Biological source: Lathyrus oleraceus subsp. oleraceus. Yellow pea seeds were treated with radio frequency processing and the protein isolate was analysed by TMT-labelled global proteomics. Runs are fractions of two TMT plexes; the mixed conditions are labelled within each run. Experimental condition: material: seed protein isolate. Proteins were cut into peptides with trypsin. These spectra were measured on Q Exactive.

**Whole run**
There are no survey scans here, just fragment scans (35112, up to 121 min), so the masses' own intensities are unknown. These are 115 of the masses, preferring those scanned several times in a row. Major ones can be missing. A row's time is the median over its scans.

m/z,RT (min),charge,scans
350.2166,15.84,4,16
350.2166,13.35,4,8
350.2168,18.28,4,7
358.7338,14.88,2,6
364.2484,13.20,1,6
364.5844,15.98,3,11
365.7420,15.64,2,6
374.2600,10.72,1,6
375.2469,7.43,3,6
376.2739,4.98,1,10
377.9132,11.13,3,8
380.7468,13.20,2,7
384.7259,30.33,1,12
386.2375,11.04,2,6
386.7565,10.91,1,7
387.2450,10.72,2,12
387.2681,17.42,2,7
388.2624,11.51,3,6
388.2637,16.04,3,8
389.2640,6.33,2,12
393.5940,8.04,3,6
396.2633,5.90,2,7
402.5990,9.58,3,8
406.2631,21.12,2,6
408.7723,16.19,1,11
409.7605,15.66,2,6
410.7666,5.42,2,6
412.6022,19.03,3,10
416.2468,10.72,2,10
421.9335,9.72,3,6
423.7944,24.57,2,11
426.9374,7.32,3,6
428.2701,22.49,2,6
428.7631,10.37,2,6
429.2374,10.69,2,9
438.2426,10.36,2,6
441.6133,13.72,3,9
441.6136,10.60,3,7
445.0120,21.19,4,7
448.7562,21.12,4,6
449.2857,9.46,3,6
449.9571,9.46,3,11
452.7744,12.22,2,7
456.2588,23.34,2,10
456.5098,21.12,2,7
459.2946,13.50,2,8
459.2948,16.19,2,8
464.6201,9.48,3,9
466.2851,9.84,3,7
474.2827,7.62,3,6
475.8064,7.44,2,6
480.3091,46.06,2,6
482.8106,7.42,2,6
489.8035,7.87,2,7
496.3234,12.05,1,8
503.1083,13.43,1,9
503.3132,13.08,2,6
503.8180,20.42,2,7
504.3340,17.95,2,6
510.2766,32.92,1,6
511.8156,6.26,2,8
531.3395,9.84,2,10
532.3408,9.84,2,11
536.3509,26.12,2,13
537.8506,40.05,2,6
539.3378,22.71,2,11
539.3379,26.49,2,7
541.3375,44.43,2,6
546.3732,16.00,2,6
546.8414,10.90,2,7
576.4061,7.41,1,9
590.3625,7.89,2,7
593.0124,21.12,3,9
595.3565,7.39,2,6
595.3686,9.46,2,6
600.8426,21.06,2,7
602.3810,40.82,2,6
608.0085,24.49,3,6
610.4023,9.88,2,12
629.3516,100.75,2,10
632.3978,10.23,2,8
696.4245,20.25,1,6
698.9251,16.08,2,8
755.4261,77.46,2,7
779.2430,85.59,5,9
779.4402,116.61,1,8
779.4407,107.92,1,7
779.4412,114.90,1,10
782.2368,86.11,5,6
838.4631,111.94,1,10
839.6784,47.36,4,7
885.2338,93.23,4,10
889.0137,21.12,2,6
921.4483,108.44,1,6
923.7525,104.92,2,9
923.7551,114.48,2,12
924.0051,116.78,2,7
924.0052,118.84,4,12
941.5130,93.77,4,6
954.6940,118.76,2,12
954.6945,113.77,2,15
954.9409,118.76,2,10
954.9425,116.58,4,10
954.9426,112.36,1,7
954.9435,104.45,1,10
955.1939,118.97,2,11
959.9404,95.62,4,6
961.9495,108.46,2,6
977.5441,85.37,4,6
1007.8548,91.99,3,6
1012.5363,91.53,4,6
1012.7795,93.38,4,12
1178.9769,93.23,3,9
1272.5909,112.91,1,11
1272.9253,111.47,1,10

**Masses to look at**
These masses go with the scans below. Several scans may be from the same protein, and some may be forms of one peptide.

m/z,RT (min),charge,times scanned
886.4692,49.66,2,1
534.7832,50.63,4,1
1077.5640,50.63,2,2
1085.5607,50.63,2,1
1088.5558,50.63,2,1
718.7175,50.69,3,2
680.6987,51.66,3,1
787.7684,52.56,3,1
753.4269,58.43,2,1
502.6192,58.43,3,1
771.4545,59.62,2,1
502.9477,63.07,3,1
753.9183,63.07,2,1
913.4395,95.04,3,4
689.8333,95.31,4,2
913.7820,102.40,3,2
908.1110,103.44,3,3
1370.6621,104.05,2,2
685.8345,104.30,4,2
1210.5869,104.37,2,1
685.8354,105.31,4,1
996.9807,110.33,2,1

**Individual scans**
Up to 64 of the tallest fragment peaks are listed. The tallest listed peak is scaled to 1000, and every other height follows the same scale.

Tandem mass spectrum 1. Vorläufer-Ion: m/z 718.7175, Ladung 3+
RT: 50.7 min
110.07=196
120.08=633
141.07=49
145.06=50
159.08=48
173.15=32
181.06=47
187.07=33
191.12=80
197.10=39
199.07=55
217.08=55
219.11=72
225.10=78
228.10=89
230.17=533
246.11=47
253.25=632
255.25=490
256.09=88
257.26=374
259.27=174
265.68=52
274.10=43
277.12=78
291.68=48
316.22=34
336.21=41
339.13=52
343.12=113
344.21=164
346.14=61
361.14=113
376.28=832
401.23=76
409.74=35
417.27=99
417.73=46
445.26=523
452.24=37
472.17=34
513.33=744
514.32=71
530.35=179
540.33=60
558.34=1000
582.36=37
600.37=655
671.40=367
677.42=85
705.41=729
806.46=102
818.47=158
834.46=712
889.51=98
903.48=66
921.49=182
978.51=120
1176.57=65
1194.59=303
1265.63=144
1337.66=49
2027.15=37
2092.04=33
Plausible peptides:
1. (tmt)-NTIFESGTDAAFASHK(tmt) (prob. 0.90)
Source protein: Albumin-2 (P08688)
Matched peaks:
| m/z | ion |
|---|---|
| 110.07 | H immonium |
| 120.08 | F immonium |
| 141.07 | internal GT-H2O |
| 145.06 | internal SG |
| 159.08 | internal GT |
| 187.07 | internal DA |
| 191.12 | internal AF-CO |
| 197.10 | internal SH-CO |
| 199.07 | internal ES-H2O |
| 217.08 | internal ES |
| 219.11 | internal AF |
| 225.10 | internal SH |
| 228.10 | internal SGT-H2O |
| 230.17 | whole tag |
| 246.11 | internal SGT |
| 256.09 | internal ESG-H2O |
| 274.10 | internal ESG |
| 277.12 | internal FE |
| 291.68 | y3-H2O^2 |
| 316.22 | a1 |
| 336.21 | y4^2 |
| 344.21 | b1 |
| 361.14 | internal SGTD |
| 376.28 | y1 |
| 409.74 | y5^2 |
| 417.27 | a2 |
| 445.26 | b2 |
| 513.33 | y2 |
| 530.35 | a3 |
| 540.33 | b3-H2O |
| 558.34 | b3 |
| 582.36 | y3-H2O |
| 600.37 | y3 |
| 671.40 | y4 |
| 677.42 | a4 |
| 705.41 | b4 |
| 806.46 | a5 |
| 818.47 | y5 |
| 834.46 | b5 |
| 889.51 | y6 |
| 903.48 | b6-H2O |
| 921.49 | b6 |
| 978.51 | b7 |
| 1176.57 | b9-H2O |
| 1194.59 | b9 |
| 1265.63 | b10 |

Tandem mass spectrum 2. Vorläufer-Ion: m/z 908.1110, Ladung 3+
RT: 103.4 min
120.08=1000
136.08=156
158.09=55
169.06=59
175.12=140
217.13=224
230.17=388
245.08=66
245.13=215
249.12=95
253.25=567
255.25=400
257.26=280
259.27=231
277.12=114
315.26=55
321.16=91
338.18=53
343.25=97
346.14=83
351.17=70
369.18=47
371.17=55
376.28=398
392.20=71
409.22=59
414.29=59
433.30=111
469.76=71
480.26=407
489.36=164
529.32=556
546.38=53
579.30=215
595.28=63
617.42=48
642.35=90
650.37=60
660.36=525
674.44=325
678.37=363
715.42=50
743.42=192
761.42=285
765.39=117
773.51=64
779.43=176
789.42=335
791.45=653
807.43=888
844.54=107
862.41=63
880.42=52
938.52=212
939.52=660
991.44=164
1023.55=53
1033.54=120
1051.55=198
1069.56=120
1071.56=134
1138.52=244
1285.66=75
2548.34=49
Plausible peptides:
1. (tmt)-IADMFPFFEGTVFEN(-nh3)GIDAAYR (prob. 0.75)
2. something else (prob. 0.25)
Source protein: Albumin-2 (P08688), if the peptide is right
Matched peaks:
| m/z | ion |
|---|---|
| 120.08 | F immonium |
| 136.08 | Y immonium |
| 158.09 | y1-NH3 |
| 175.12 | y1 |
| 217.13 | internal FP-CO |
| 230.17 | whole tag |
| 245.13 | internal FP |
| 249.12 | internal FE-CO |
| 277.12 | internal FE |
| 315.26 | a1 |
| 321.16 | y2-NH3 |
| 338.18 | y2 |
| 343.25 | b1 |
| 392.20 | y3-NH3 |
| 409.22 | y3 |
| 414.29 | b2 |
| 480.26 | y4 |
| 529.32 | b3 |
| 595.28 | y5 |
| 642.35 | b4-H2O |
| 660.36 | b4 |
| 765.39 | y7 |
| 779.43 | a5 |
| 789.42 | b5-H2O |
| 807.43 | b5 |
| 862.41 | y8 |
| 991.44 | y9 |
| 1023.55 | a7 |
| 1033.54 | b7-H2O |
| 1051.55 | b7 |
| 1138.52 | y10 |

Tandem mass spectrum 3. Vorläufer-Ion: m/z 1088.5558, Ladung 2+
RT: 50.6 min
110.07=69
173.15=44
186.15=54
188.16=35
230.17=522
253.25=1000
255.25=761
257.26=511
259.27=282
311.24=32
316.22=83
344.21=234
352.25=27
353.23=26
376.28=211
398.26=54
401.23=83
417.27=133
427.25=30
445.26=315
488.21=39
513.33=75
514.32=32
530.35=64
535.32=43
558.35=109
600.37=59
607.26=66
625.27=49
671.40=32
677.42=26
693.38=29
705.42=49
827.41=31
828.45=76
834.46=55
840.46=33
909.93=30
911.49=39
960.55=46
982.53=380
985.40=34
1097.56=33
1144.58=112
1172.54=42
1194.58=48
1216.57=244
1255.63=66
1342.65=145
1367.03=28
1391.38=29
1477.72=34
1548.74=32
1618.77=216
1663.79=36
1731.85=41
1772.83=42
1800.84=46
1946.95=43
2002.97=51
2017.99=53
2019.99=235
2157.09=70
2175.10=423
Plausible peptides: unidentified

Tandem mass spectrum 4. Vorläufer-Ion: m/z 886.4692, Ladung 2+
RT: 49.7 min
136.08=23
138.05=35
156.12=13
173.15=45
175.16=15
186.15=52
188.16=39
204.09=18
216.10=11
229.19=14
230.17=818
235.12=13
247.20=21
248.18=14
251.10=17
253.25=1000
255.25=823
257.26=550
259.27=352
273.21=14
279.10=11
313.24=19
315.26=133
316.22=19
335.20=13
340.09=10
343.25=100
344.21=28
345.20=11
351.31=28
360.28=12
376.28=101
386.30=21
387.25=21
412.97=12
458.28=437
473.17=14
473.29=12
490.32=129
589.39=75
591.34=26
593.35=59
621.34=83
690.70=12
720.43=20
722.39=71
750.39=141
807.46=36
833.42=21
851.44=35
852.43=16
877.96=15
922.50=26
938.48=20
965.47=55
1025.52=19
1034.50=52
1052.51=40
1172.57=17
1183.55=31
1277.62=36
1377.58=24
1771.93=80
Plausible peptides:
1. (tmt)-IDYETNSMVNK(tmt) (prob. 0.99)
Source protein: Albumin-2 (P08688)
Matched peaks:
| m/z | ion |
|---|---|
| 136.08 | Y immonium |
| 230.17 | whole tag |
| 315.26 | a1 |
| 343.25 | b1 |
| 376.28 | y1 |
| 458.28 | b2 |
| 473.29 | y2-NH3 |
| 490.32 | y2 |
| 589.39 | y3 |
| 593.35 | a3 |
| 621.34 | b3 |
| 720.43 | y4 |
| 750.39 | b4 |
| 807.46 | y5 |
| 833.42 | b5-H2O |
| 851.44 | b5 |
| 877.96 | precursor-NH3^2 |
| 965.47 | b6 |
| 1034.50 | b7-H2O |
| 1052.51 | b7 |
| 1183.55 | b8 |
| 1771.93 | precursor |

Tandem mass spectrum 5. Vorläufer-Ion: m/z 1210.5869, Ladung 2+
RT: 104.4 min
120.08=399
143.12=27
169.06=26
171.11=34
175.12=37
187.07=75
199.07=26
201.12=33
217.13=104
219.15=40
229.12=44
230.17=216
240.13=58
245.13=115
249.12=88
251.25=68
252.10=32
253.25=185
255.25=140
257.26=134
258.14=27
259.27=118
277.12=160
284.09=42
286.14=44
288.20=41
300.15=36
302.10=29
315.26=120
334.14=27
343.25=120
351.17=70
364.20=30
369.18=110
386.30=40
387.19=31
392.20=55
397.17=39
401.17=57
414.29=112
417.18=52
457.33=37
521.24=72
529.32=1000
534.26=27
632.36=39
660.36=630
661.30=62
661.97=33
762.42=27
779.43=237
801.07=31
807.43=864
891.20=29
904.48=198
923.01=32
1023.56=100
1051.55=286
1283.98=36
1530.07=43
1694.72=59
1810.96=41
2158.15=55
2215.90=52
Plausible peptides:
1. (tmt)-IADMFPFFEGTVFENGIDAA (prob. 0.80)
2. something else (prob. 0.20)
Source protein: Albumin-2 (P08688), if the peptide is right
Matched peaks:
| m/z | ion |
|---|---|
| 120.08 | F immonium |
| 143.12 | internal GI-CO |
| 171.11 | internal GI |
| 187.07 | internal AD |
| 201.12 | internal TV |
| 217.13 | internal FP-CO |
| 229.12 | internal ID |
| 230.17 | whole tag |
| 240.13 | internal GTV-H2O |
| 245.13 | internal FP |
| 249.12 | internal FE-CO |
| 258.14 | internal GTV |
| 277.12 | internal FE |
| 286.14 | internal GID |
| 300.15 | internal IDA |
| 315.26 | a1 |
| 334.14 | internal FEG |
| 343.25 | b1 |
| 386.30 | a2 |
| 387.19 | internal EGTV |
| 392.20 | internal FPF |
| 414.29 | b2 |
| 521.24 | internal PFFE |
| 529.32 | b3 |
| 632.36 | a4 |
| 660.36 | b4 |
| 779.43 | a5 |
| 807.43 | b5 |
| 904.48 | b6 |
| 1023.56 | a7 |
| 1051.55 | b7 |

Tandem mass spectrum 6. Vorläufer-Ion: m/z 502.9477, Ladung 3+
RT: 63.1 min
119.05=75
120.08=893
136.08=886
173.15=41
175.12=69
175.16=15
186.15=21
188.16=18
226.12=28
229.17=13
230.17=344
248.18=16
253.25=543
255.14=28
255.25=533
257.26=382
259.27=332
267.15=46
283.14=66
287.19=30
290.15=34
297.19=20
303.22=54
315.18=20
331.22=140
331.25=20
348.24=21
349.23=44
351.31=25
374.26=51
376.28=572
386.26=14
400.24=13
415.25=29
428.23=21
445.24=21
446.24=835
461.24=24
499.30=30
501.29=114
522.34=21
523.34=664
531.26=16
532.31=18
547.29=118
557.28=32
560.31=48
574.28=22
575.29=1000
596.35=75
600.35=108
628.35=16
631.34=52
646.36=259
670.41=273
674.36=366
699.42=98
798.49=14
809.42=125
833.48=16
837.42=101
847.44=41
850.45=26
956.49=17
Plausible peptides:
1. (tmt)-TN(deam)EVYFFK(tmt) (prob. 0.99)
Source protein: Albumin-2 (P08688)
Matched peaks:
| m/z | ion |
|---|---|
| 120.08 | F immonium |
| 136.08 | Y immonium |
| 230.17 | whole tag |
| 303.22 | a1 |
| 331.22 | b1 |
| 376.28 | y1 |
| 428.23 | b2-H2O |
| 446.24 | b2 |
| 523.34 | y2 |
| 547.29 | a3 |
| 557.28 | b3-H2O |
| 575.29 | b3 |
| 646.36 | a4 |
| 670.41 | y3 |
| 674.36 | b4 |
| 809.42 | a5 |
| 833.48 | y4 |
| 837.42 | b5 |

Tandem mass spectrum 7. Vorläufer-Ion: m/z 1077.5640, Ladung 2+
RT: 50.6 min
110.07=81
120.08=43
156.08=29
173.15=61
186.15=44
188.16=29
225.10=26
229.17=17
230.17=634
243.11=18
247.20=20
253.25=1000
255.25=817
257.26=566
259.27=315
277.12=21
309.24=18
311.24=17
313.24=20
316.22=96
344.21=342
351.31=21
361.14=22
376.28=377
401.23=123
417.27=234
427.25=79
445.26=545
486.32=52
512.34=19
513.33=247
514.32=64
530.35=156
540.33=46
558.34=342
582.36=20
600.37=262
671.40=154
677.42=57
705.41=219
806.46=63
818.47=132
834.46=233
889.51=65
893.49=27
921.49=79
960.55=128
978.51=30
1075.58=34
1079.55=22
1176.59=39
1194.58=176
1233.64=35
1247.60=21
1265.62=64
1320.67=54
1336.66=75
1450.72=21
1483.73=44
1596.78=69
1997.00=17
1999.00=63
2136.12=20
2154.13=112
The same neutral mass as scan 1, at another charge and at about the same time. The peaks in common include scan 1's b9, b10, y1, y2, y3, y4, y5 and y6.
Plausible peptides:
1. (tmt)-NTIFESGTDAAFASHK(tmt) (prob. 0.99)
Source protein: Albumin-2 (P08688)
Matched peaks:
| m/z | ion |
|---|---|
| 110.07 | H immonium |
| 120.08 | F immonium |
| 225.10 | internal SH |
| 230.17 | whole tag |
| 277.12 | internal FE |
| 316.22 | a1 |
| 344.21 | b1 |
| 361.14 | internal SGTD |
| 376.28 | y1 |
| 417.27 | a2 |
| 427.25 | b2-H2O |
| 445.26 | b2 |
| 513.33 | y2 |
| 530.35 | a3 |
| 540.33 | b3-H2O |
| 558.34 | b3 |
| 582.36 | y3-H2O |
| 600.37 | y3 |
| 671.40 | y4 |
| 677.42 | a4 |
| 705.41 | b4 |
| 806.46 | a5 |
| 818.47 | y5 |
| 834.46 | b5 |
| 889.51 | y6 |
| 893.49 | a6 |
| 921.49 | b6 |
| 960.55 | y7 |
| 978.51 | b7 |
| 1075.58 | y8 |
| 1079.55 | b8 |
| 1194.58 | b9 |
| 1233.64 | y10 |
| 1247.60 | b10-H2O |
| 1265.62 | b10 |
| 1320.67 | y11 |
| 1336.66 | b11 |
| 1483.73 | b12 |
| 1596.78 | y13 |
| 2154.13 | precursor |

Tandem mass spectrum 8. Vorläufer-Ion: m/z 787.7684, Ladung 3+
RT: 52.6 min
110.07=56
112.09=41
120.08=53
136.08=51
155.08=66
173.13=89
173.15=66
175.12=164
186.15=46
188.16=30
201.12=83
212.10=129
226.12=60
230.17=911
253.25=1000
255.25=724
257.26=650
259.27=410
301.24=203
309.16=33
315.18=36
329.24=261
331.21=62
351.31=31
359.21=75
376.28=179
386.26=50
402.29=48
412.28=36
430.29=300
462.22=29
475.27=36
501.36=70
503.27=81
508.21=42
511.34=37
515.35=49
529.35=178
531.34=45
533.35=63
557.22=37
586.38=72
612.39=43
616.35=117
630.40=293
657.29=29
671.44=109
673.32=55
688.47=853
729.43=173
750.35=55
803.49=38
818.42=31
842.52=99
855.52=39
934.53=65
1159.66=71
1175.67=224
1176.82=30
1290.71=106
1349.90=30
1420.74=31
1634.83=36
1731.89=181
Plausible peptides:
1. (tmt)-VTVTPGATDDQIMDGVRK(tmt) (prob. 0.99)
Source protein: Albumin-2 (P08688)
Matched peaks:
| m/z | ion |
|---|---|
| 112.09 | R-NH3 immonium |
| 226.12 | internal PGA |
| 230.17 | whole tag |
| 301.24 | a1 |
| 329.24 | b1 |
| 376.28 | y1 |
| 402.29 | a2 |
| 412.28 | b2-H2O |
| 430.29 | b2 |
| 501.36 | a3 |
| 511.34 | b3-H2O |
| 515.35 | y2-NH3 |
| 529.35 | b3 |
| 557.22 | internal PGATDD |
| 612.39 | b4-H2O |
| 630.40 | b4 |
| 671.44 | y4-NH3 |
| 688.47 | y4 |
| 803.49 | y5 |
| 855.52 | b7 |
| 934.53 | y6 |
| 1175.67 | y8 |
| 1290.71 | y9 |
| 1634.83 | y13 |
| 1731.89 | y14 |

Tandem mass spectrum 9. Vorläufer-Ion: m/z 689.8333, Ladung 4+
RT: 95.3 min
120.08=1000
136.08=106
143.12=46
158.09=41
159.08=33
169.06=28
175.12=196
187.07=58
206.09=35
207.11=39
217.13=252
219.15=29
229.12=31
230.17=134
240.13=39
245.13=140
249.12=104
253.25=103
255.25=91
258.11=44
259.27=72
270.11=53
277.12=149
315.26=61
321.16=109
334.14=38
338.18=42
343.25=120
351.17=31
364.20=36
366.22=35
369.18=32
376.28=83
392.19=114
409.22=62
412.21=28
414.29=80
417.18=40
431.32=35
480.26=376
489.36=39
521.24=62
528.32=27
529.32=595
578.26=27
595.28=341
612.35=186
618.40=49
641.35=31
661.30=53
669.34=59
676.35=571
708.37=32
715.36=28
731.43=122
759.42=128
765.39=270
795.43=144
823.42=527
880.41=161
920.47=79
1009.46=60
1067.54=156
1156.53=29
Plausible peptides:
1. (tmt)-IADM(ox)FPFFEGTVFEN(deam)GIDAAYR (prob. 0.99)
Source protein: Albumin-2 (P08688)
Matched peaks:
| m/z | ion |
|---|---|
| 120.08 | F immonium |
| 136.08 | Y immonium |
| 158.09 | y1-NH3 |
| 159.08 | internal GT |
| 175.12 | y1 |
| 187.07 | internal AD |
| 217.13 | internal FP-CO |
| 229.12 | internal ID |
| 230.17 | whole tag |
| 245.13 | internal FP |
| 249.12 | internal FE-CO |
| 258.11 | internal DAA |
| 277.12 | internal FE |
| 315.26 | a1 |
| 321.16 | y2-NH3 |
| 334.14 | internal FEG |
| 338.18 | y2 |
| 343.25 | b1 |
| 392.19 | y3-NH3 |
| 409.22 | y3 |
| 414.29 | b2 |
| 480.26 | y4 |
| 521.24 | internal PFFE |
| 529.32 | b3 |
| 578.26 | y5-NH3 |
| 595.28 | y5 |
| 612.35 | b4-CH4SO |
| 676.35 | b4 |
| 708.37 | y6 |
| 759.42 | b5-CH4SO |
| 765.39 | y7 |
| 795.43 | a5 |
| 823.42 | b5 |
| 880.41 | y8 |
| 920.47 | b6 |
| 1009.46 | y9 |
| 1067.54 | b7 |
| 1156.53 | y10 |

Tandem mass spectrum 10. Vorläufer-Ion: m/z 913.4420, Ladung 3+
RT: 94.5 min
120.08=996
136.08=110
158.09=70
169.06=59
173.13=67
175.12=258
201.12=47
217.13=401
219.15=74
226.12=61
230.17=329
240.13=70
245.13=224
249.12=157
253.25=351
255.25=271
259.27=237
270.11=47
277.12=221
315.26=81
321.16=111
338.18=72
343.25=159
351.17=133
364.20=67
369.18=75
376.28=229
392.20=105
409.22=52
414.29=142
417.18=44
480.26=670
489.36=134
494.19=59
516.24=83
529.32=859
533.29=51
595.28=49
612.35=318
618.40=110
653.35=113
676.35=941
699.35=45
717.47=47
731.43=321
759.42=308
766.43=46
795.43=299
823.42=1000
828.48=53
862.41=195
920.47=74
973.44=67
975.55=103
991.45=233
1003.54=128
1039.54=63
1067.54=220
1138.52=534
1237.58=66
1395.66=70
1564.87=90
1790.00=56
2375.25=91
Relative to scan 9, this peptide measures about 18.00 Da lighter. Shared peaks include scan 9's b5, b6, b7, y1, y2, y3, y4 and y5. Shifted by that mass: that scan's y8 to 862.41, y9 to 991.45, y10 to 1138.52.
Plausible peptides:
1. (tmt)-IADM(ox)FPFFEGTVFEN(-nh3)GIDAAYR (prob. 0.70)
2. something else (prob. 0.30)
Source protein: Albumin-2 (P08688), if the peptide is right
Matched peaks:
| m/z | ion |
|---|---|
| 120.08 | F immonium |
| 136.08 | Y immonium |
| 158.09 | y1-NH3 |
| 173.13 | internal TV-CO |
| 175.12 | y1 |
| 201.12 | internal TV |
| 217.13 | internal FP-CO |
| 230.17 | whole tag |
| 245.13 | internal FP |
| 249.12 | internal FE-CO |
| 277.12 | internal FE |
| 315.26 | a1 |
| 321.16 | y2-NH3 |
| 338.18 | y2 |
| 343.25 | b1 |
| 392.20 | y3-NH3 |
| 409.22 | y3 |
| 414.29 | b2 |
| 480.26 | y4 |
| 529.32 | b3 |
| 595.28 | y5 |
| 612.35 | b4-CH4SO |
| 676.35 | b4 |
| 759.42 | b5-CH4SO |
| 795.43 | a5 |
| 823.42 | b5 |
| 862.41 | y8 |
| 920.47 | b6 |
| 973.44 | y9-H2O |
| 991.45 | y9 |
| 1003.54 | b7-CH4SO |
| 1039.54 | a7 |
| 1067.54 | b7 |
| 1138.52 | y10 |
| 1237.58 | y11 |
| 1395.66 | y13 |

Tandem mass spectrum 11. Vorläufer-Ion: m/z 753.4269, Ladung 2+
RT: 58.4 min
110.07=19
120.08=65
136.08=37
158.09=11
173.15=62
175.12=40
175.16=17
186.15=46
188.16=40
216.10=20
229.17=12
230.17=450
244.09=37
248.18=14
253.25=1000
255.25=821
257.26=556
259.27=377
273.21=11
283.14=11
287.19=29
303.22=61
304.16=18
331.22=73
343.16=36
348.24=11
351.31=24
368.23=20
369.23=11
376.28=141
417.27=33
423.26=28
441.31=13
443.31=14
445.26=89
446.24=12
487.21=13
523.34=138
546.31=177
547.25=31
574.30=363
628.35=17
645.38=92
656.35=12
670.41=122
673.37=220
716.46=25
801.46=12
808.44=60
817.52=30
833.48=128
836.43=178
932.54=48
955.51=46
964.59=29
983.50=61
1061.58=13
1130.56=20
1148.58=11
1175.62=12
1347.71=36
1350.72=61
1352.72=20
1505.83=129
Compared with scan 6, this peptide measures about 0.98 Da lighter. Shared peaks include that scan's b1, y1, y2, y3 and y4. Shifted by that mass: that scan's b2 to 445.26, b3 to 574.30, b4 to 673.37, b5 to 836.43.
Plausible peptides:
1. (tmt)-TNEVYFFK(tmt) (prob. 0.99)
Source protein: Albumin-2 (P08688)
Matched peaks:
| m/z | ion |
|---|---|
| 120.08 | F immonium |
| 136.08 | Y immonium |
| 230.17 | whole tag |
| 303.22 | a1 |
| 331.22 | b1 |
| 343.16 | internal NEV |
| 376.28 | y1 |
| 417.27 | a2 |
| 445.26 | b2 |
| 523.34 | y2 |
| 546.31 | a3 |
| 574.30 | b3 |
| 645.38 | a4 |
| 656.35 | b4-NH3 |
| 670.41 | y3 |
| 673.37 | b4 |
| 808.44 | a5 |
| 833.48 | y4 |
| 836.43 | b5 |
| 932.54 | y5 |
| 955.51 | a6 |
| 983.50 | b6 |
| 1061.58 | y6 |
| 1130.56 | b7 |
| 1175.62 | y7 |
| 1505.83 | precursor |

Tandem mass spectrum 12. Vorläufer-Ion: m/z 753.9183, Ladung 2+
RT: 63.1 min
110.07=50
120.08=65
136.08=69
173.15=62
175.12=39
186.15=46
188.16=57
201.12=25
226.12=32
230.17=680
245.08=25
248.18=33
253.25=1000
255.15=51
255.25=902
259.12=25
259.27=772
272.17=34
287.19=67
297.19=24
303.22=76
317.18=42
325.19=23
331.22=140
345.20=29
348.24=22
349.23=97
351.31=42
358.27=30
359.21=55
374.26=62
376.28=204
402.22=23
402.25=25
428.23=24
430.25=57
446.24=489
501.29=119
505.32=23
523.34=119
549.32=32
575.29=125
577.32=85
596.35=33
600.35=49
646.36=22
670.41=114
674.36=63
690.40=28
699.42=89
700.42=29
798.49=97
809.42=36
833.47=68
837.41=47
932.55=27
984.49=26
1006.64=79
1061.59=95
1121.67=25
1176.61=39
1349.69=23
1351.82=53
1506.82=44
The same neutral mass as scan 6, at another charge and at about the same time. Recurring here: that scan's b2, b3, b4, b5, y1, y2, y3 and y4.
Plausible peptides:
1. (tmt)-TN(deam)EVYFFK(tmt) (prob. 0.99)
Source protein: Albumin-2 (P08688)
Matched peaks:
| m/z | ion |
|---|---|
| 120.08 | F immonium |
| 136.08 | Y immonium |
| 230.17 | whole tag |
| 303.22 | a1 |
| 331.22 | b1 |
| 358.27 | y1-H2O |
| 376.28 | y1 |
| 428.23 | b2-H2O |
| 446.24 | b2 |
| 523.34 | y2 |
| 575.29 | b3 |
| 646.36 | a4 |
| 670.41 | y3 |
| 674.36 | b4 |
| 809.42 | a5 |
| 833.47 | y4 |
| 837.41 | b5 |
| 932.55 | y5 |
| 984.49 | b6 |
| 1061.59 | y6 |
| 1176.61 | y7 |
| 1506.82 | precursor |

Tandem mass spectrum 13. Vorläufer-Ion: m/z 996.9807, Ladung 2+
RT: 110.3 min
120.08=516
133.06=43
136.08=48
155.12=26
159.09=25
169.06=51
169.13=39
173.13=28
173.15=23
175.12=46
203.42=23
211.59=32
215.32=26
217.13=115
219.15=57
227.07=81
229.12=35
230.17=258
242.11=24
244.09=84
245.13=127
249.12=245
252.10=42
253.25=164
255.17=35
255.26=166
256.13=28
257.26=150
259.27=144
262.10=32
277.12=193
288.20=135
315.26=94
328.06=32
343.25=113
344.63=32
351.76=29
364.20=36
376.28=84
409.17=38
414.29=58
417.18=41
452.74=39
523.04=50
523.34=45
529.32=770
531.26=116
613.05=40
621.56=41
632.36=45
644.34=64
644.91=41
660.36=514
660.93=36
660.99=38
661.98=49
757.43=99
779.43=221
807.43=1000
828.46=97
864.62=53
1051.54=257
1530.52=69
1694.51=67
Relative to scan 9, this peptide measures about 763.36 Da lighter. Shared peaks include scan 9's b1, b2 and b3.
Plausible peptides:
1. (tmt)-IADMFPFFEGTVFEN (prob. 0.99)
Source protein: Albumin-2 (P08688)
Matched peaks:
| m/z | ion |
|---|---|
| 120.08 | F immonium |
| 133.06 | y1 |
| 217.13 | internal FP-CO |
| 230.17 | whole tag |
| 244.09 | y2-H2O |
| 245.13 | internal FP |
| 249.12 | internal FE-CO |
| 262.10 | y2 |
| 277.12 | internal FE |
| 315.26 | a1 |
| 343.25 | b1 |
| 409.17 | y3 |
| 414.29 | b2 |
| 529.32 | b3 |
| 632.36 | a4 |
| 660.36 | b4 |
| 779.43 | a5 |
| 807.43 | b5 |
| 1051.54 | b7 |

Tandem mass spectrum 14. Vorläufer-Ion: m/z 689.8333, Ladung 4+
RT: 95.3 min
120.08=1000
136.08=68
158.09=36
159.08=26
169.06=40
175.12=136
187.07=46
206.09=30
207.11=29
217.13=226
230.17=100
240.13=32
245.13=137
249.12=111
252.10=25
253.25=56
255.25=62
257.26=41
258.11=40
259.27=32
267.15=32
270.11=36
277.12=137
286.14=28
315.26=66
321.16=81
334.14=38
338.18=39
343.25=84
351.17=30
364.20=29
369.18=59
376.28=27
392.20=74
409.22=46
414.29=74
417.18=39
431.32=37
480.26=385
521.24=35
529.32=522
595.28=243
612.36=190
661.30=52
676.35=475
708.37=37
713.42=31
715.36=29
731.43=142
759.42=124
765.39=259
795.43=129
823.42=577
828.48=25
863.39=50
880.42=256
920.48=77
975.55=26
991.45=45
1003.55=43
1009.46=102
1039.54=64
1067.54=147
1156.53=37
The same precursor as scan 9 and at about the same time. The peaks in common include scan 9's y3, y4, y5, y6, y7, y8, y9 and y10.
Plausible peptides:
1. (tmt)-IADM(ox)FPFFEGTVFEN(deam)GIDAAYR (prob. 0.99)
Source protein: Albumin-2 (P08688)
Matched peaks:
| m/z | ion |
|---|---|
| 120.08 | F immonium |
| 136.08 | Y immonium |
| 158.09 | y1-NH3 |
| 159.08 | internal GT |
| 175.12 | y1 |
| 187.07 | internal AD |
| 217.13 | internal FP-CO |
| 230.17 | whole tag |
| 245.13 | internal FP |
| 249.12 | internal FE-CO |
| 258.11 | internal DAA |
| 277.12 | internal FE |
| 286.14 | internal N(deam)GI |
| 315.26 | a1 |
| 321.16 | y2-NH3 |
| 334.14 | internal FEG |
| 338.18 | y2 |
| 343.25 | b1 |
| 392.20 | y3-NH3 |
| 409.22 | y3 |
| 414.29 | b2 |
| 480.26 | y4 |
| 521.24 | internal PFFE |
| 529.32 | b3 |
| 595.28 | y5 |
| 612.36 | b4-CH4SO |
| 676.35 | b4 |
| 708.37 | y6 |
| 759.42 | b5-CH4SO |
| 765.39 | y7 |
| 795.43 | a5 |
| 823.42 | b5 |
| 863.39 | y8-NH3 |
| 880.42 | y8 |
| 920.48 | b6 |
| 991.45 | y9-H2O |
| 1003.55 | b7-CH4SO |
| 1009.46 | y9 |
| 1039.54 | a7 |
| 1067.54 | b7 |
| 1156.53 | y10 |

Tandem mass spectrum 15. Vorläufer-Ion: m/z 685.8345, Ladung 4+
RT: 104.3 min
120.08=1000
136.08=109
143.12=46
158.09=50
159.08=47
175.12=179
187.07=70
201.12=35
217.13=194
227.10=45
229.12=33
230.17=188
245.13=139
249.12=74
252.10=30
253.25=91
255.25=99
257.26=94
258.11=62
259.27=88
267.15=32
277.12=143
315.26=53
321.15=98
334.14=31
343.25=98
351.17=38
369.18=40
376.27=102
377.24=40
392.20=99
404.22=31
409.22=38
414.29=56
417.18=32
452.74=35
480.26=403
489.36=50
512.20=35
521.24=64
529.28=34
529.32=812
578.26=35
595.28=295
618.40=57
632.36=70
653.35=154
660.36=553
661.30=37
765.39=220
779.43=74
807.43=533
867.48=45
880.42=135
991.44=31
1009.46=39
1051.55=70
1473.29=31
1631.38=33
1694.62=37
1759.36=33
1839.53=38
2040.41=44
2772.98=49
Plausible peptides:
1. (tmt)-IADMFPFFEGTVFEN(deam)GIDAAYR (prob. 0.40)
2. something else (prob. 0.60)
Source protein: Albumin-2 (P08688), if the peptide is right
Matched peaks:
| m/z | ion |
|---|---|
| 120.08 | F immonium |
| 136.08 | Y immonium |
| 158.09 | y1-NH3 |
| 175.12 | y1 |
| 187.07 | internal AD |
| 201.12 | internal TV |
| 217.13 | internal FP-CO |
| 229.12 | internal ID |
| 230.17 | whole tag |
| 245.13 | internal FP |
| 249.12 | internal FE-CO |
| 258.11 | internal DAA |
| 277.12 | internal FE |
| 315.26 | a1 |
| 321.15 | y2-NH3 |
| 334.14 | internal FEG |
| 343.25 | b1 |
| 392.20 | y3-NH3 |
| 409.22 | y3 |
| 414.29 | b2 |
| 480.26 | y4 |
| 521.24 | internal PFFE |
| 529.32 | b3 |
| 578.26 | y5-NH3 |
| 595.28 | y5 |
| 632.36 | a4 |
| 660.36 | b4 |
| 765.39 | y7 |
| 779.43 | a5 |
| 807.43 | b5 |
| 880.42 | y8 |
| 991.44 | y9-H2O |
| 1009.46 | y9 |
| 1051.55 | b7 |

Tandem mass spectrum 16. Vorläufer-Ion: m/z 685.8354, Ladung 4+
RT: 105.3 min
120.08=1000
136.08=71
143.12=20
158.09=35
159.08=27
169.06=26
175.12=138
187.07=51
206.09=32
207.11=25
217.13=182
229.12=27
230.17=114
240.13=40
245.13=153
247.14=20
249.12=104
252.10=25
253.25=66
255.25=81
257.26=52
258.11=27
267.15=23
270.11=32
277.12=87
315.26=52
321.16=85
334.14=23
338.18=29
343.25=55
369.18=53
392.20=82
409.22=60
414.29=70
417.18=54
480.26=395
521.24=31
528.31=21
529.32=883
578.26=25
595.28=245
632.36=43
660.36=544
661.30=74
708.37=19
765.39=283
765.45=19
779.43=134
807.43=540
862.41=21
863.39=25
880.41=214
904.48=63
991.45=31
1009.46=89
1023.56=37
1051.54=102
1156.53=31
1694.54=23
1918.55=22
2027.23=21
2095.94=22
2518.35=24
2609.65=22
Compared with scan 9, this peptide measures about 15.99 Da lighter. The peaks in common include that scan's y3, y4, y5, y6, y7, y8, y9 and y10. Moved by the same mass: that scan's b4 to 660.36, b5 to 807.43, b6 to 904.48, b7 to 1051.54.
Plausible peptides:
1. (tmt)-IADMFPFFEGTVFEN(deam)GIDAAYR (prob. 0.99)
Source protein: Albumin-2 (P08688)
Matched peaks:
| m/z | ion |
|---|---|
| 120.08 | F immonium |
| 136.08 | Y immonium |
| 158.09 | y1-NH3 |
| 159.08 | internal GT |
| 175.12 | y1 |
| 187.07 | internal AD |
| 217.13 | internal FP-CO |
| 229.12 | internal ID |
| 230.17 | whole tag |
| 245.13 | internal FP |
| 247.14 | internal VF |
| 249.12 | internal FE-CO |
| 258.11 | internal DAA |
| 277.12 | internal FE |
| 315.26 | a1 |
| 321.16 | y2-NH3 |
| 334.14 | internal FEG |
| 338.18 | y2 |
| 343.25 | b1 |
| 392.20 | y3-NH3 |
| 409.22 | y3 |
| 414.29 | b2 |
| 480.26 | y4 |
| 521.24 | internal PFFE |
| 529.32 | b3 |
| 578.26 | y5-NH3 |
| 595.28 | y5 |
| 632.36 | a4 |
| 660.36 | b4 |
| 708.37 | y6 |
| 765.39 | y7 |
| 779.43 | a5 |
| 807.43 | b5 |
| 862.41 | y8-H2O |
| 863.39 | y8-NH3 |
| 880.41 | y8 |
| 904.48 | b6 |
| 991.45 | y9-H2O |
| 1009.46 | y9 |
| 1023.56 | a7 |
| 1051.54 | b7 |
| 1156.53 | y10 |

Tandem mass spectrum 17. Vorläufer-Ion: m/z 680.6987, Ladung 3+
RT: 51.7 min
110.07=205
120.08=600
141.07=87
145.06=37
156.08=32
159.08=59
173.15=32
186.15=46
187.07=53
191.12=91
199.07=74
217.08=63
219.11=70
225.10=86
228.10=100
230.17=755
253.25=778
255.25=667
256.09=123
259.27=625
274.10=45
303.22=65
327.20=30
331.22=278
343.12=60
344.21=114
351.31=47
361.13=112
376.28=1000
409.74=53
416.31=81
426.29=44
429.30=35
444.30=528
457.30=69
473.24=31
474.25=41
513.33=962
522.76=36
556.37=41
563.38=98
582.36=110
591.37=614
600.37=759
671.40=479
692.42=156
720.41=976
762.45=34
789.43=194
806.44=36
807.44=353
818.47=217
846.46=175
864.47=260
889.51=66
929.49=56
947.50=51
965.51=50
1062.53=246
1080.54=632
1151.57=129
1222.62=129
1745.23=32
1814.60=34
Against scan 7, this peptide measures about 114.04 Da lighter. The peaks in common include that scan's y1, y2, y3, y4, y5 and y6. Shifted by that mass: that scan's b2 to 331.22 (b1 here), b3 to 444.30 (b2 here), b4 to 591.37 (b3 here), b5 to 720.41 (b4 here), b6 to 807.44 (b5 here).
Plausible peptides:
1. (tmt)-TIFESGTDAAFASHK(tmt) (prob. 0.99)
Source protein: Albumin-2 (P08688)
Matched peaks:
| m/z | ion |
|---|---|
| 110.07 | H immonium |
| 120.08 | F immonium |
| 141.07 | internal GT-H2O |
| 145.06 | internal SG |
| 159.08 | internal GT |
| 187.07 | internal DA |
| 191.12 | internal AF-CO |
| 199.07 | internal ES-H2O |
| 217.08 | internal ES |
| 219.11 | internal AF |
| 225.10 | internal SH |
| 230.17 | whole tag |
| 256.09 | internal ESG-H2O |
| 274.10 | internal ESG |
| 303.22 | a1 |
| 327.20 | y4-H2O^2 |
| 331.22 | b1 |
| 361.13 | internal SGTD |
| 376.28 | y1 |
| 409.74 | y5^2 |
| 416.31 | a2 |
| 426.29 | b2-H2O |
| 444.30 | b2 |
| 513.33 | y2 |
| 563.38 | a3 |
| 582.36 | y3-H2O |
| 591.37 | b3 |
| 600.37 | y3 |
| 671.40 | y4 |
| 692.42 | a4 |
| 720.41 | b4 |
| 789.43 | b5-H2O |
| 807.44 | b5 |
| 818.47 | y5 |
| 846.46 | b6-H2O |
| 864.47 | b6 |
| 889.51 | y6 |
| 947.50 | b7-H2O |
| 965.51 | b7 |
| 1062.53 | b8-H2O |
| 1080.54 | b8 |
| 1151.57 | b9 |
| 1222.62 | b10 |

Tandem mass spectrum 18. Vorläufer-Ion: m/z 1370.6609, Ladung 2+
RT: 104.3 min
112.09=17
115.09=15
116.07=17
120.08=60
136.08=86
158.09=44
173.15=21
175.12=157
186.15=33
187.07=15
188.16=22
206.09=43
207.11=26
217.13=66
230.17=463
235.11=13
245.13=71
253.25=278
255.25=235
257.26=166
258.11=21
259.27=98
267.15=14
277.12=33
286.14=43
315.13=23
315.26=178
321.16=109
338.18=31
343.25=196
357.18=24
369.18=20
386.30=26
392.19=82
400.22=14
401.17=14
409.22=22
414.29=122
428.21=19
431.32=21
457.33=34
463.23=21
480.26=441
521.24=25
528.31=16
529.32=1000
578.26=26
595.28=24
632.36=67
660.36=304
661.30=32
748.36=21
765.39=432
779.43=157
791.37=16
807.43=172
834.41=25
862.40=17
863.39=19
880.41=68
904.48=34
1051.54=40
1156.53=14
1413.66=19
Same neutral mass as scan 16, at another charge. Shared peaks include scan 16's y1, y2, y3, y4, y5, y7, y8 and y10.
Plausible peptides:
1. (tmt)-IADMFPFFEGTVFEN(deam)GIDAAYR (prob. 0.99)
Source protein: Albumin-2 (P08688)
Matched peaks:
| m/z | ion |
|---|---|
| 112.09 | R-NH3 immonium |
| 120.08 | F immonium |
| 136.08 | Y immonium |
| 158.09 | y1-NH3 |
| 175.12 | y1 |
| 187.07 | internal AD |
| 207.11 | internal AY-CO |
| 217.13 | internal FP-CO |
| 230.17 | whole tag |
| 235.11 | internal AY |
| 245.13 | internal FP |
| 258.11 | internal DAA |
| 277.12 | internal FE |
| 286.14 | internal N(deam)GI |
| 315.26 | a1 |
| 321.16 | y2-NH3 |
| 338.18 | y2 |
| 343.25 | b1 |
| 357.18 | internal GIDA |
| 386.30 | a2 |
| 392.19 | y3-NH3 |
| 401.17 | internal N(deam)GID |
| 409.22 | y3 |
| 414.29 | b2 |
| 463.23 | y4-NH3 |
| 480.26 | y4 |
| 521.24 | internal PFFE |
| 529.32 | b3 |
| 578.26 | y5-NH3 |
| 595.28 | y5 |
| 632.36 | a4 |
| 660.36 | b4 |
| 748.36 | y7-NH3 |
| 765.39 | y7 |
| 779.43 | a5 |
| 807.43 | b5 |
| 862.40 | y8-H2O |
| 863.39 | y8-NH3 |
| 880.41 | y8 |
| 904.48 | b6 |
| 1051.54 | b7 |
| 1156.53 | y10 |
| 1413.66 | y13 |

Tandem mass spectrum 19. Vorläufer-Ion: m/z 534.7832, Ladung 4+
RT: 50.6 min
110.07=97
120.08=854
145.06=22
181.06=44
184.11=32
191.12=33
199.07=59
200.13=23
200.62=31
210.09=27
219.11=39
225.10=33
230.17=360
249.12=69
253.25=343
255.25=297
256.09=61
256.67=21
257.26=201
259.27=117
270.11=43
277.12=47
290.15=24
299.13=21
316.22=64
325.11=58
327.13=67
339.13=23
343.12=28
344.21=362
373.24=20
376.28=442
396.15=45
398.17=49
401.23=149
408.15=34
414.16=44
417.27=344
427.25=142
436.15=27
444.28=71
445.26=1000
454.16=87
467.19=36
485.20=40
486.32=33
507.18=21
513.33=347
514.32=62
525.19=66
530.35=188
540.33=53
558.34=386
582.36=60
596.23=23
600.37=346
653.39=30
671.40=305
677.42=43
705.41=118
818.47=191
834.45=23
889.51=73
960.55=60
Plausible peptides:
1. (tmt)-NTIFESGT(-h2o)DAAFASHK(tmt) (prob. 0.35)
2. (tmt)-NTIFESGTD(-h2o)AAFASHK(tmt) (prob. 0.30)
3. (tmt)-NTIFES(-h2o)GTDAAFASHK(tmt) (prob. 0.20)
Source protein: Albumin-2 (P08688)
Matched peaks, assuming the first:
| m/z | ion |
|---|---|
| 120.08 | F immonium |
| 145.06 | internal SG |
| 181.06 | internal T(-h2o)D-H2O |
| 191.12 | internal AF-CO |
| 199.07 | internal T(-h2o)D |
| 219.11 | internal AF |
| 225.10 | internal SH |
| 230.17 | whole tag |
| 249.12 | internal FE-CO |
| 256.09 | internal GT(-h2o)D |
| 270.11 | internal T(-h2o)DA |
| 277.12 | internal FE |
| 290.15 | internal AAF |
| 316.22 | a1 |
| 327.13 | internal GT(-h2o)DA |
| 343.12 | internal SGT(-h2o)D |
| 344.21 | b1 |
| 376.28 | y1 |
| 417.27 | a2 |
| 427.25 | b2-H2O |
| 445.26 | b2 |
| 513.33 | y2 |
| 530.35 | a3 |
| 540.33 | b3-H2O |
| 558.34 | b3 |
| 582.36 | y3-H2O |
| 600.37 | y3 |
| 653.39 | y4-H2O |
| 671.40 | y4 |
| 677.42 | a4 |
| 705.41 | b4 |
| 818.47 | y5 |
| 834.45 | b5 |
| 889.51 | y6 |
| 960.55 | y7 |

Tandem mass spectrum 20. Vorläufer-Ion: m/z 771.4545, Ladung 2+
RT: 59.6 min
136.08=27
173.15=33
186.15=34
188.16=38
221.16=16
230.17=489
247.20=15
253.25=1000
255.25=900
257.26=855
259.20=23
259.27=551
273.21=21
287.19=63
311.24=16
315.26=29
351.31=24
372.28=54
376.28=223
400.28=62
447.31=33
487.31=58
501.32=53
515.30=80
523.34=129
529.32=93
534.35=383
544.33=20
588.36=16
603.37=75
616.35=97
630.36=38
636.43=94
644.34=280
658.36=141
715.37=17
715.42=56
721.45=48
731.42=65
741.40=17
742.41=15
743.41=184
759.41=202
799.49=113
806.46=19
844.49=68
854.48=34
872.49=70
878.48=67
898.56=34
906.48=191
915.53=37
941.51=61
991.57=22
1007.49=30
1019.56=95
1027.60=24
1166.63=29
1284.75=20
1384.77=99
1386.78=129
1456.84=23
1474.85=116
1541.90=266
Plausible peptides:
1. (tmt)-GK(succ)EVYLFK(tmt) (prob. 0.90)
Source protein: Albumin-2 (P08688)
Matched peaks:
| m/z | ion |
|---|---|
| 136.08 | Y immonium |
| 230.17 | whole tag |
| 259.20 | a1 |
| 287.19 | b1 |
| 376.28 | y1 |
| 487.31 | a2 |
| 515.30 | b2 |
| 523.34 | y2 |
| 616.35 | a3 |
| 636.43 | y3 |
| 644.34 | b3 |
| 715.42 | a4 |
| 743.41 | b4 |
| 799.49 | y4 |
| 878.48 | a5 |
| 898.56 | y5 |
| 906.48 | b5 |
| 991.57 | a6 |
| 1019.56 | b6 |
| 1027.60 | y6 |
| 1166.63 | b7 |
| 1541.90 | precursor |

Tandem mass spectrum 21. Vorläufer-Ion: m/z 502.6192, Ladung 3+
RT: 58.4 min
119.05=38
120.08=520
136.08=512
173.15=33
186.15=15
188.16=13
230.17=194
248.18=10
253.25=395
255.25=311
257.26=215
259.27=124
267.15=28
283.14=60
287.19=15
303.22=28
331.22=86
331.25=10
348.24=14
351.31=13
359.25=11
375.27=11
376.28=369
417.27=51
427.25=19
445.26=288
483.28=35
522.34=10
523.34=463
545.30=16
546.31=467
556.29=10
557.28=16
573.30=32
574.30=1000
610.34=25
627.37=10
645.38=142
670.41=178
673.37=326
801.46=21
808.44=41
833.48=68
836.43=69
The same neutral mass as scan 11, at another charge and at about the same time. Recurring here: that scan's b2, b3, b4, b5, y1, y2, y3 and y4.
Plausible peptides:
1. (tmt)-TNEVYFFK(tmt) (prob. 0.99)
Source protein: Albumin-2 (P08688)
Matched peaks:
| m/z | ion |
|---|---|
| 120.08 | F immonium |
| 136.08 | Y immonium |
| 230.17 | whole tag |
| 303.22 | a1 |
| 331.22 | b1 |
| 359.25 | y1-NH3 |
| 376.28 | y1 |
| 417.27 | a2 |
| 427.25 | b2-H2O |
| 445.26 | b2 |
| 523.34 | y2 |
| 546.31 | a3 |
| 556.29 | b3-H2O |
| 557.28 | b3-NH3 |
| 574.30 | b3 |
| 645.38 | a4 |
| 670.41 | y3 |
| 673.37 | b4 |
| 808.44 | a5 |
| 833.48 | y4 |
| 836.43 | b5 |

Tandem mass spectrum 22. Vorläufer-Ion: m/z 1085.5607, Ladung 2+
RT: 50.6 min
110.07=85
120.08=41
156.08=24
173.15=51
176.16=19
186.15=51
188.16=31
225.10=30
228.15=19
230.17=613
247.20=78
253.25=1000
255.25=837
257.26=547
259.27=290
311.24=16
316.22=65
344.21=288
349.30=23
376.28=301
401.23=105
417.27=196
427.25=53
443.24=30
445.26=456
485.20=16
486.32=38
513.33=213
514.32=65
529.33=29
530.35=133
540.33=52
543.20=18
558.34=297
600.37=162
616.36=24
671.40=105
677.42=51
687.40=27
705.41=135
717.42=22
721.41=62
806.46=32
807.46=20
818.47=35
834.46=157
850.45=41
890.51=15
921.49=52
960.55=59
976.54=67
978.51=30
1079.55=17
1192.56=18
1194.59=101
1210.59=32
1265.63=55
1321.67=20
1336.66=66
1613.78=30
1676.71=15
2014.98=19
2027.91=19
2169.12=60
Plausible peptides: none found

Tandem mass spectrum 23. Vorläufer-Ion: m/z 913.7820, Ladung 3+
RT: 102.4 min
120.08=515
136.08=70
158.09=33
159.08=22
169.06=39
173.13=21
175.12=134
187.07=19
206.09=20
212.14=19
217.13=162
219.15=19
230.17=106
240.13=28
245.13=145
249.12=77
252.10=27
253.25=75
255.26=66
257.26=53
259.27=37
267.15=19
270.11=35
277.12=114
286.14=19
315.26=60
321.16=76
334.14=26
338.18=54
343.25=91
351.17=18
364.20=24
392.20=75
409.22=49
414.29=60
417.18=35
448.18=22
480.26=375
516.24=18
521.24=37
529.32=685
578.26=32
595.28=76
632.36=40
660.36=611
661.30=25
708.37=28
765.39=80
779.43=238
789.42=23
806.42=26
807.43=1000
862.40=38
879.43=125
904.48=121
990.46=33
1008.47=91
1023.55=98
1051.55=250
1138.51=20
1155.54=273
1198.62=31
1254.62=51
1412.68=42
Compared with scan 18, this peptide measures about 0.98 Da lighter. Shared peaks include that scan's b6, b7, y1, y2, y3, y4, y5 and y7. Moved by the same mass: that scan's y8 to 879.43, y10 to 1155.54, y13 to 1412.68.
Plausible peptides:
1. (tmt)-IADMFPFFEGTVFENGIDAAYR (prob. 0.99)
Source protein: Albumin-2 (P08688)
Matched peaks:
| m/z | ion |
|---|---|
| 120.08 | F immonium |
| 136.08 | Y immonium |
| 158.09 | y1-NH3 |
| 159.08 | internal GT |
| 175.12 | y1 |
| 187.07 | internal AD |
| 217.13 | internal FP-CO |
| 230.17 | whole tag |
| 245.13 | internal FP |
| 249.12 | internal FE-CO |
| 277.12 | internal FE |
| 286.14 | internal GID |
| 315.26 | a1 |
| 321.16 | y2-NH3 |
| 334.14 | internal FEG |
| 338.18 | y2 |
| 343.25 | b1 |
| 392.20 | y3-NH3 |
| 409.22 | y3 |
| 414.29 | b2 |
| 448.18 | internal FENG |
| 480.26 | y4 |
| 521.24 | internal PFFE |
| 529.32 | b3 |
| 578.26 | y5-NH3 |
| 595.28 | y5 |
| 632.36 | a4 |
| 660.36 | b4 |
| 708.37 | y6 |
| 765.39 | y7 |
| 779.43 | a5 |
| 789.42 | b5-H2O |
| 807.43 | b5 |
| 862.40 | y8-NH3 |
| 879.43 | y8 |
| 904.48 | b6 |
| 990.46 | y9-H2O |
| 1008.47 | y9 |
| 1023.55 | a7 |
| 1051.55 | b7 |
| 1138.51 | y10-NH3 |
| 1155.54 | y10 |
| 1198.62 | b8 |
| 1254.62 | y11 |
| 1412.68 | y13 |

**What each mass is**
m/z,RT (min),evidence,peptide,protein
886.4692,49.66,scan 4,(tmt)-IDYETNSMVNK(tmt),Albumin-2 (P08688)
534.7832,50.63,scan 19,(tmt)-NTIFESGT(-h2o)DAAFASHK(tmt) (site uncertain),Albumin-2 (P08688)
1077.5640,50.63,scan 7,(tmt)-NTIFESGTDAAFASHK(tmt),Albumin-2 (P08688)
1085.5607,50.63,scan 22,unassigned,-
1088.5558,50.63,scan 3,unassigned,-
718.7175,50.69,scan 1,(tmt)-NTIFESGTDAAFASHK(tmt),Albumin-2 (P08688)
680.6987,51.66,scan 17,(tmt)-TIFESGTDAAFASHK(tmt),Albumin-2 (P08688)
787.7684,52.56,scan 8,(tmt)-VTVTPGATDDQIMDGVRK(tmt),Albumin-2 (P08688)
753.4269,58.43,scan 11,(tmt)-TNEVYFFK(tmt),Albumin-2 (P08688)
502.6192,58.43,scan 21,(tmt)-TNEVYFFK(tmt),Albumin-2 (P08688)
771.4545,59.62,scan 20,(tmt)-GK(succ)EVYLFK(tmt),Albumin-2 (P08688)
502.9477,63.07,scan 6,(tmt)-TN(deam)EVYFFK(tmt),Albumin-2 (P08688)
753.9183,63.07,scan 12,(tmt)-TN(deam)EVYFFK(tmt),Albumin-2 (P08688)
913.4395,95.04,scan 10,(tmt)-IADM(ox)FPFFEGTVFEN(-nh3)GIDAAYR (uncertain),"Albumin-2 (P08688), if the peptide is right"
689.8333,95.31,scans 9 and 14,(tmt)-IADM(ox)FPFFEGTVFEN(deam)GIDAAYR,Albumin-2 (P08688)
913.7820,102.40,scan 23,(tmt)-IADMFPFFEGTVFENGIDAAYR,Albumin-2 (P08688)
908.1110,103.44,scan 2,(tmt)-IADMFPFFEGTVFEN(-nh3)GIDAAYR (uncertain),"Albumin-2 (P08688), if the peptide is right"
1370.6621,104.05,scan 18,(tmt)-IADMFPFFEGTVFEN(deam)GIDAAYR,Albumin-2 (P08688)
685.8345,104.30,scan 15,(tmt)-IADMFPFFEGTVFEN(deam)GIDAAYR (only a guess),"Albumin-2 (P08688), if the peptide is right"
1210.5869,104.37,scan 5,(tmt)-IADMFPFFEGTVFENGIDAA (uncertain),"Albumin-2 (P08688), if the peptide is right"
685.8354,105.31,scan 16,(tmt)-IADMFPFFEGTVFEN(deam)GIDAAYR,Albumin-2 (P08688)
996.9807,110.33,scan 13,(tmt)-IADMFPFFEGTVFEN,Albumin-2 (P08688)

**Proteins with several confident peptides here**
- Scans 1, 4, 6, 7, 8, 9, 11, 12, 13, 14, 16, 17, 18, 19, 20, 21 and 23: 8 peptides of Albumin-2 (P08688). These scans cover residues 105-126, 130-137, 144-154, 168-191 and 198-215 of its 231 residues. Scans 2, 5, 10 and 15 may belong here too.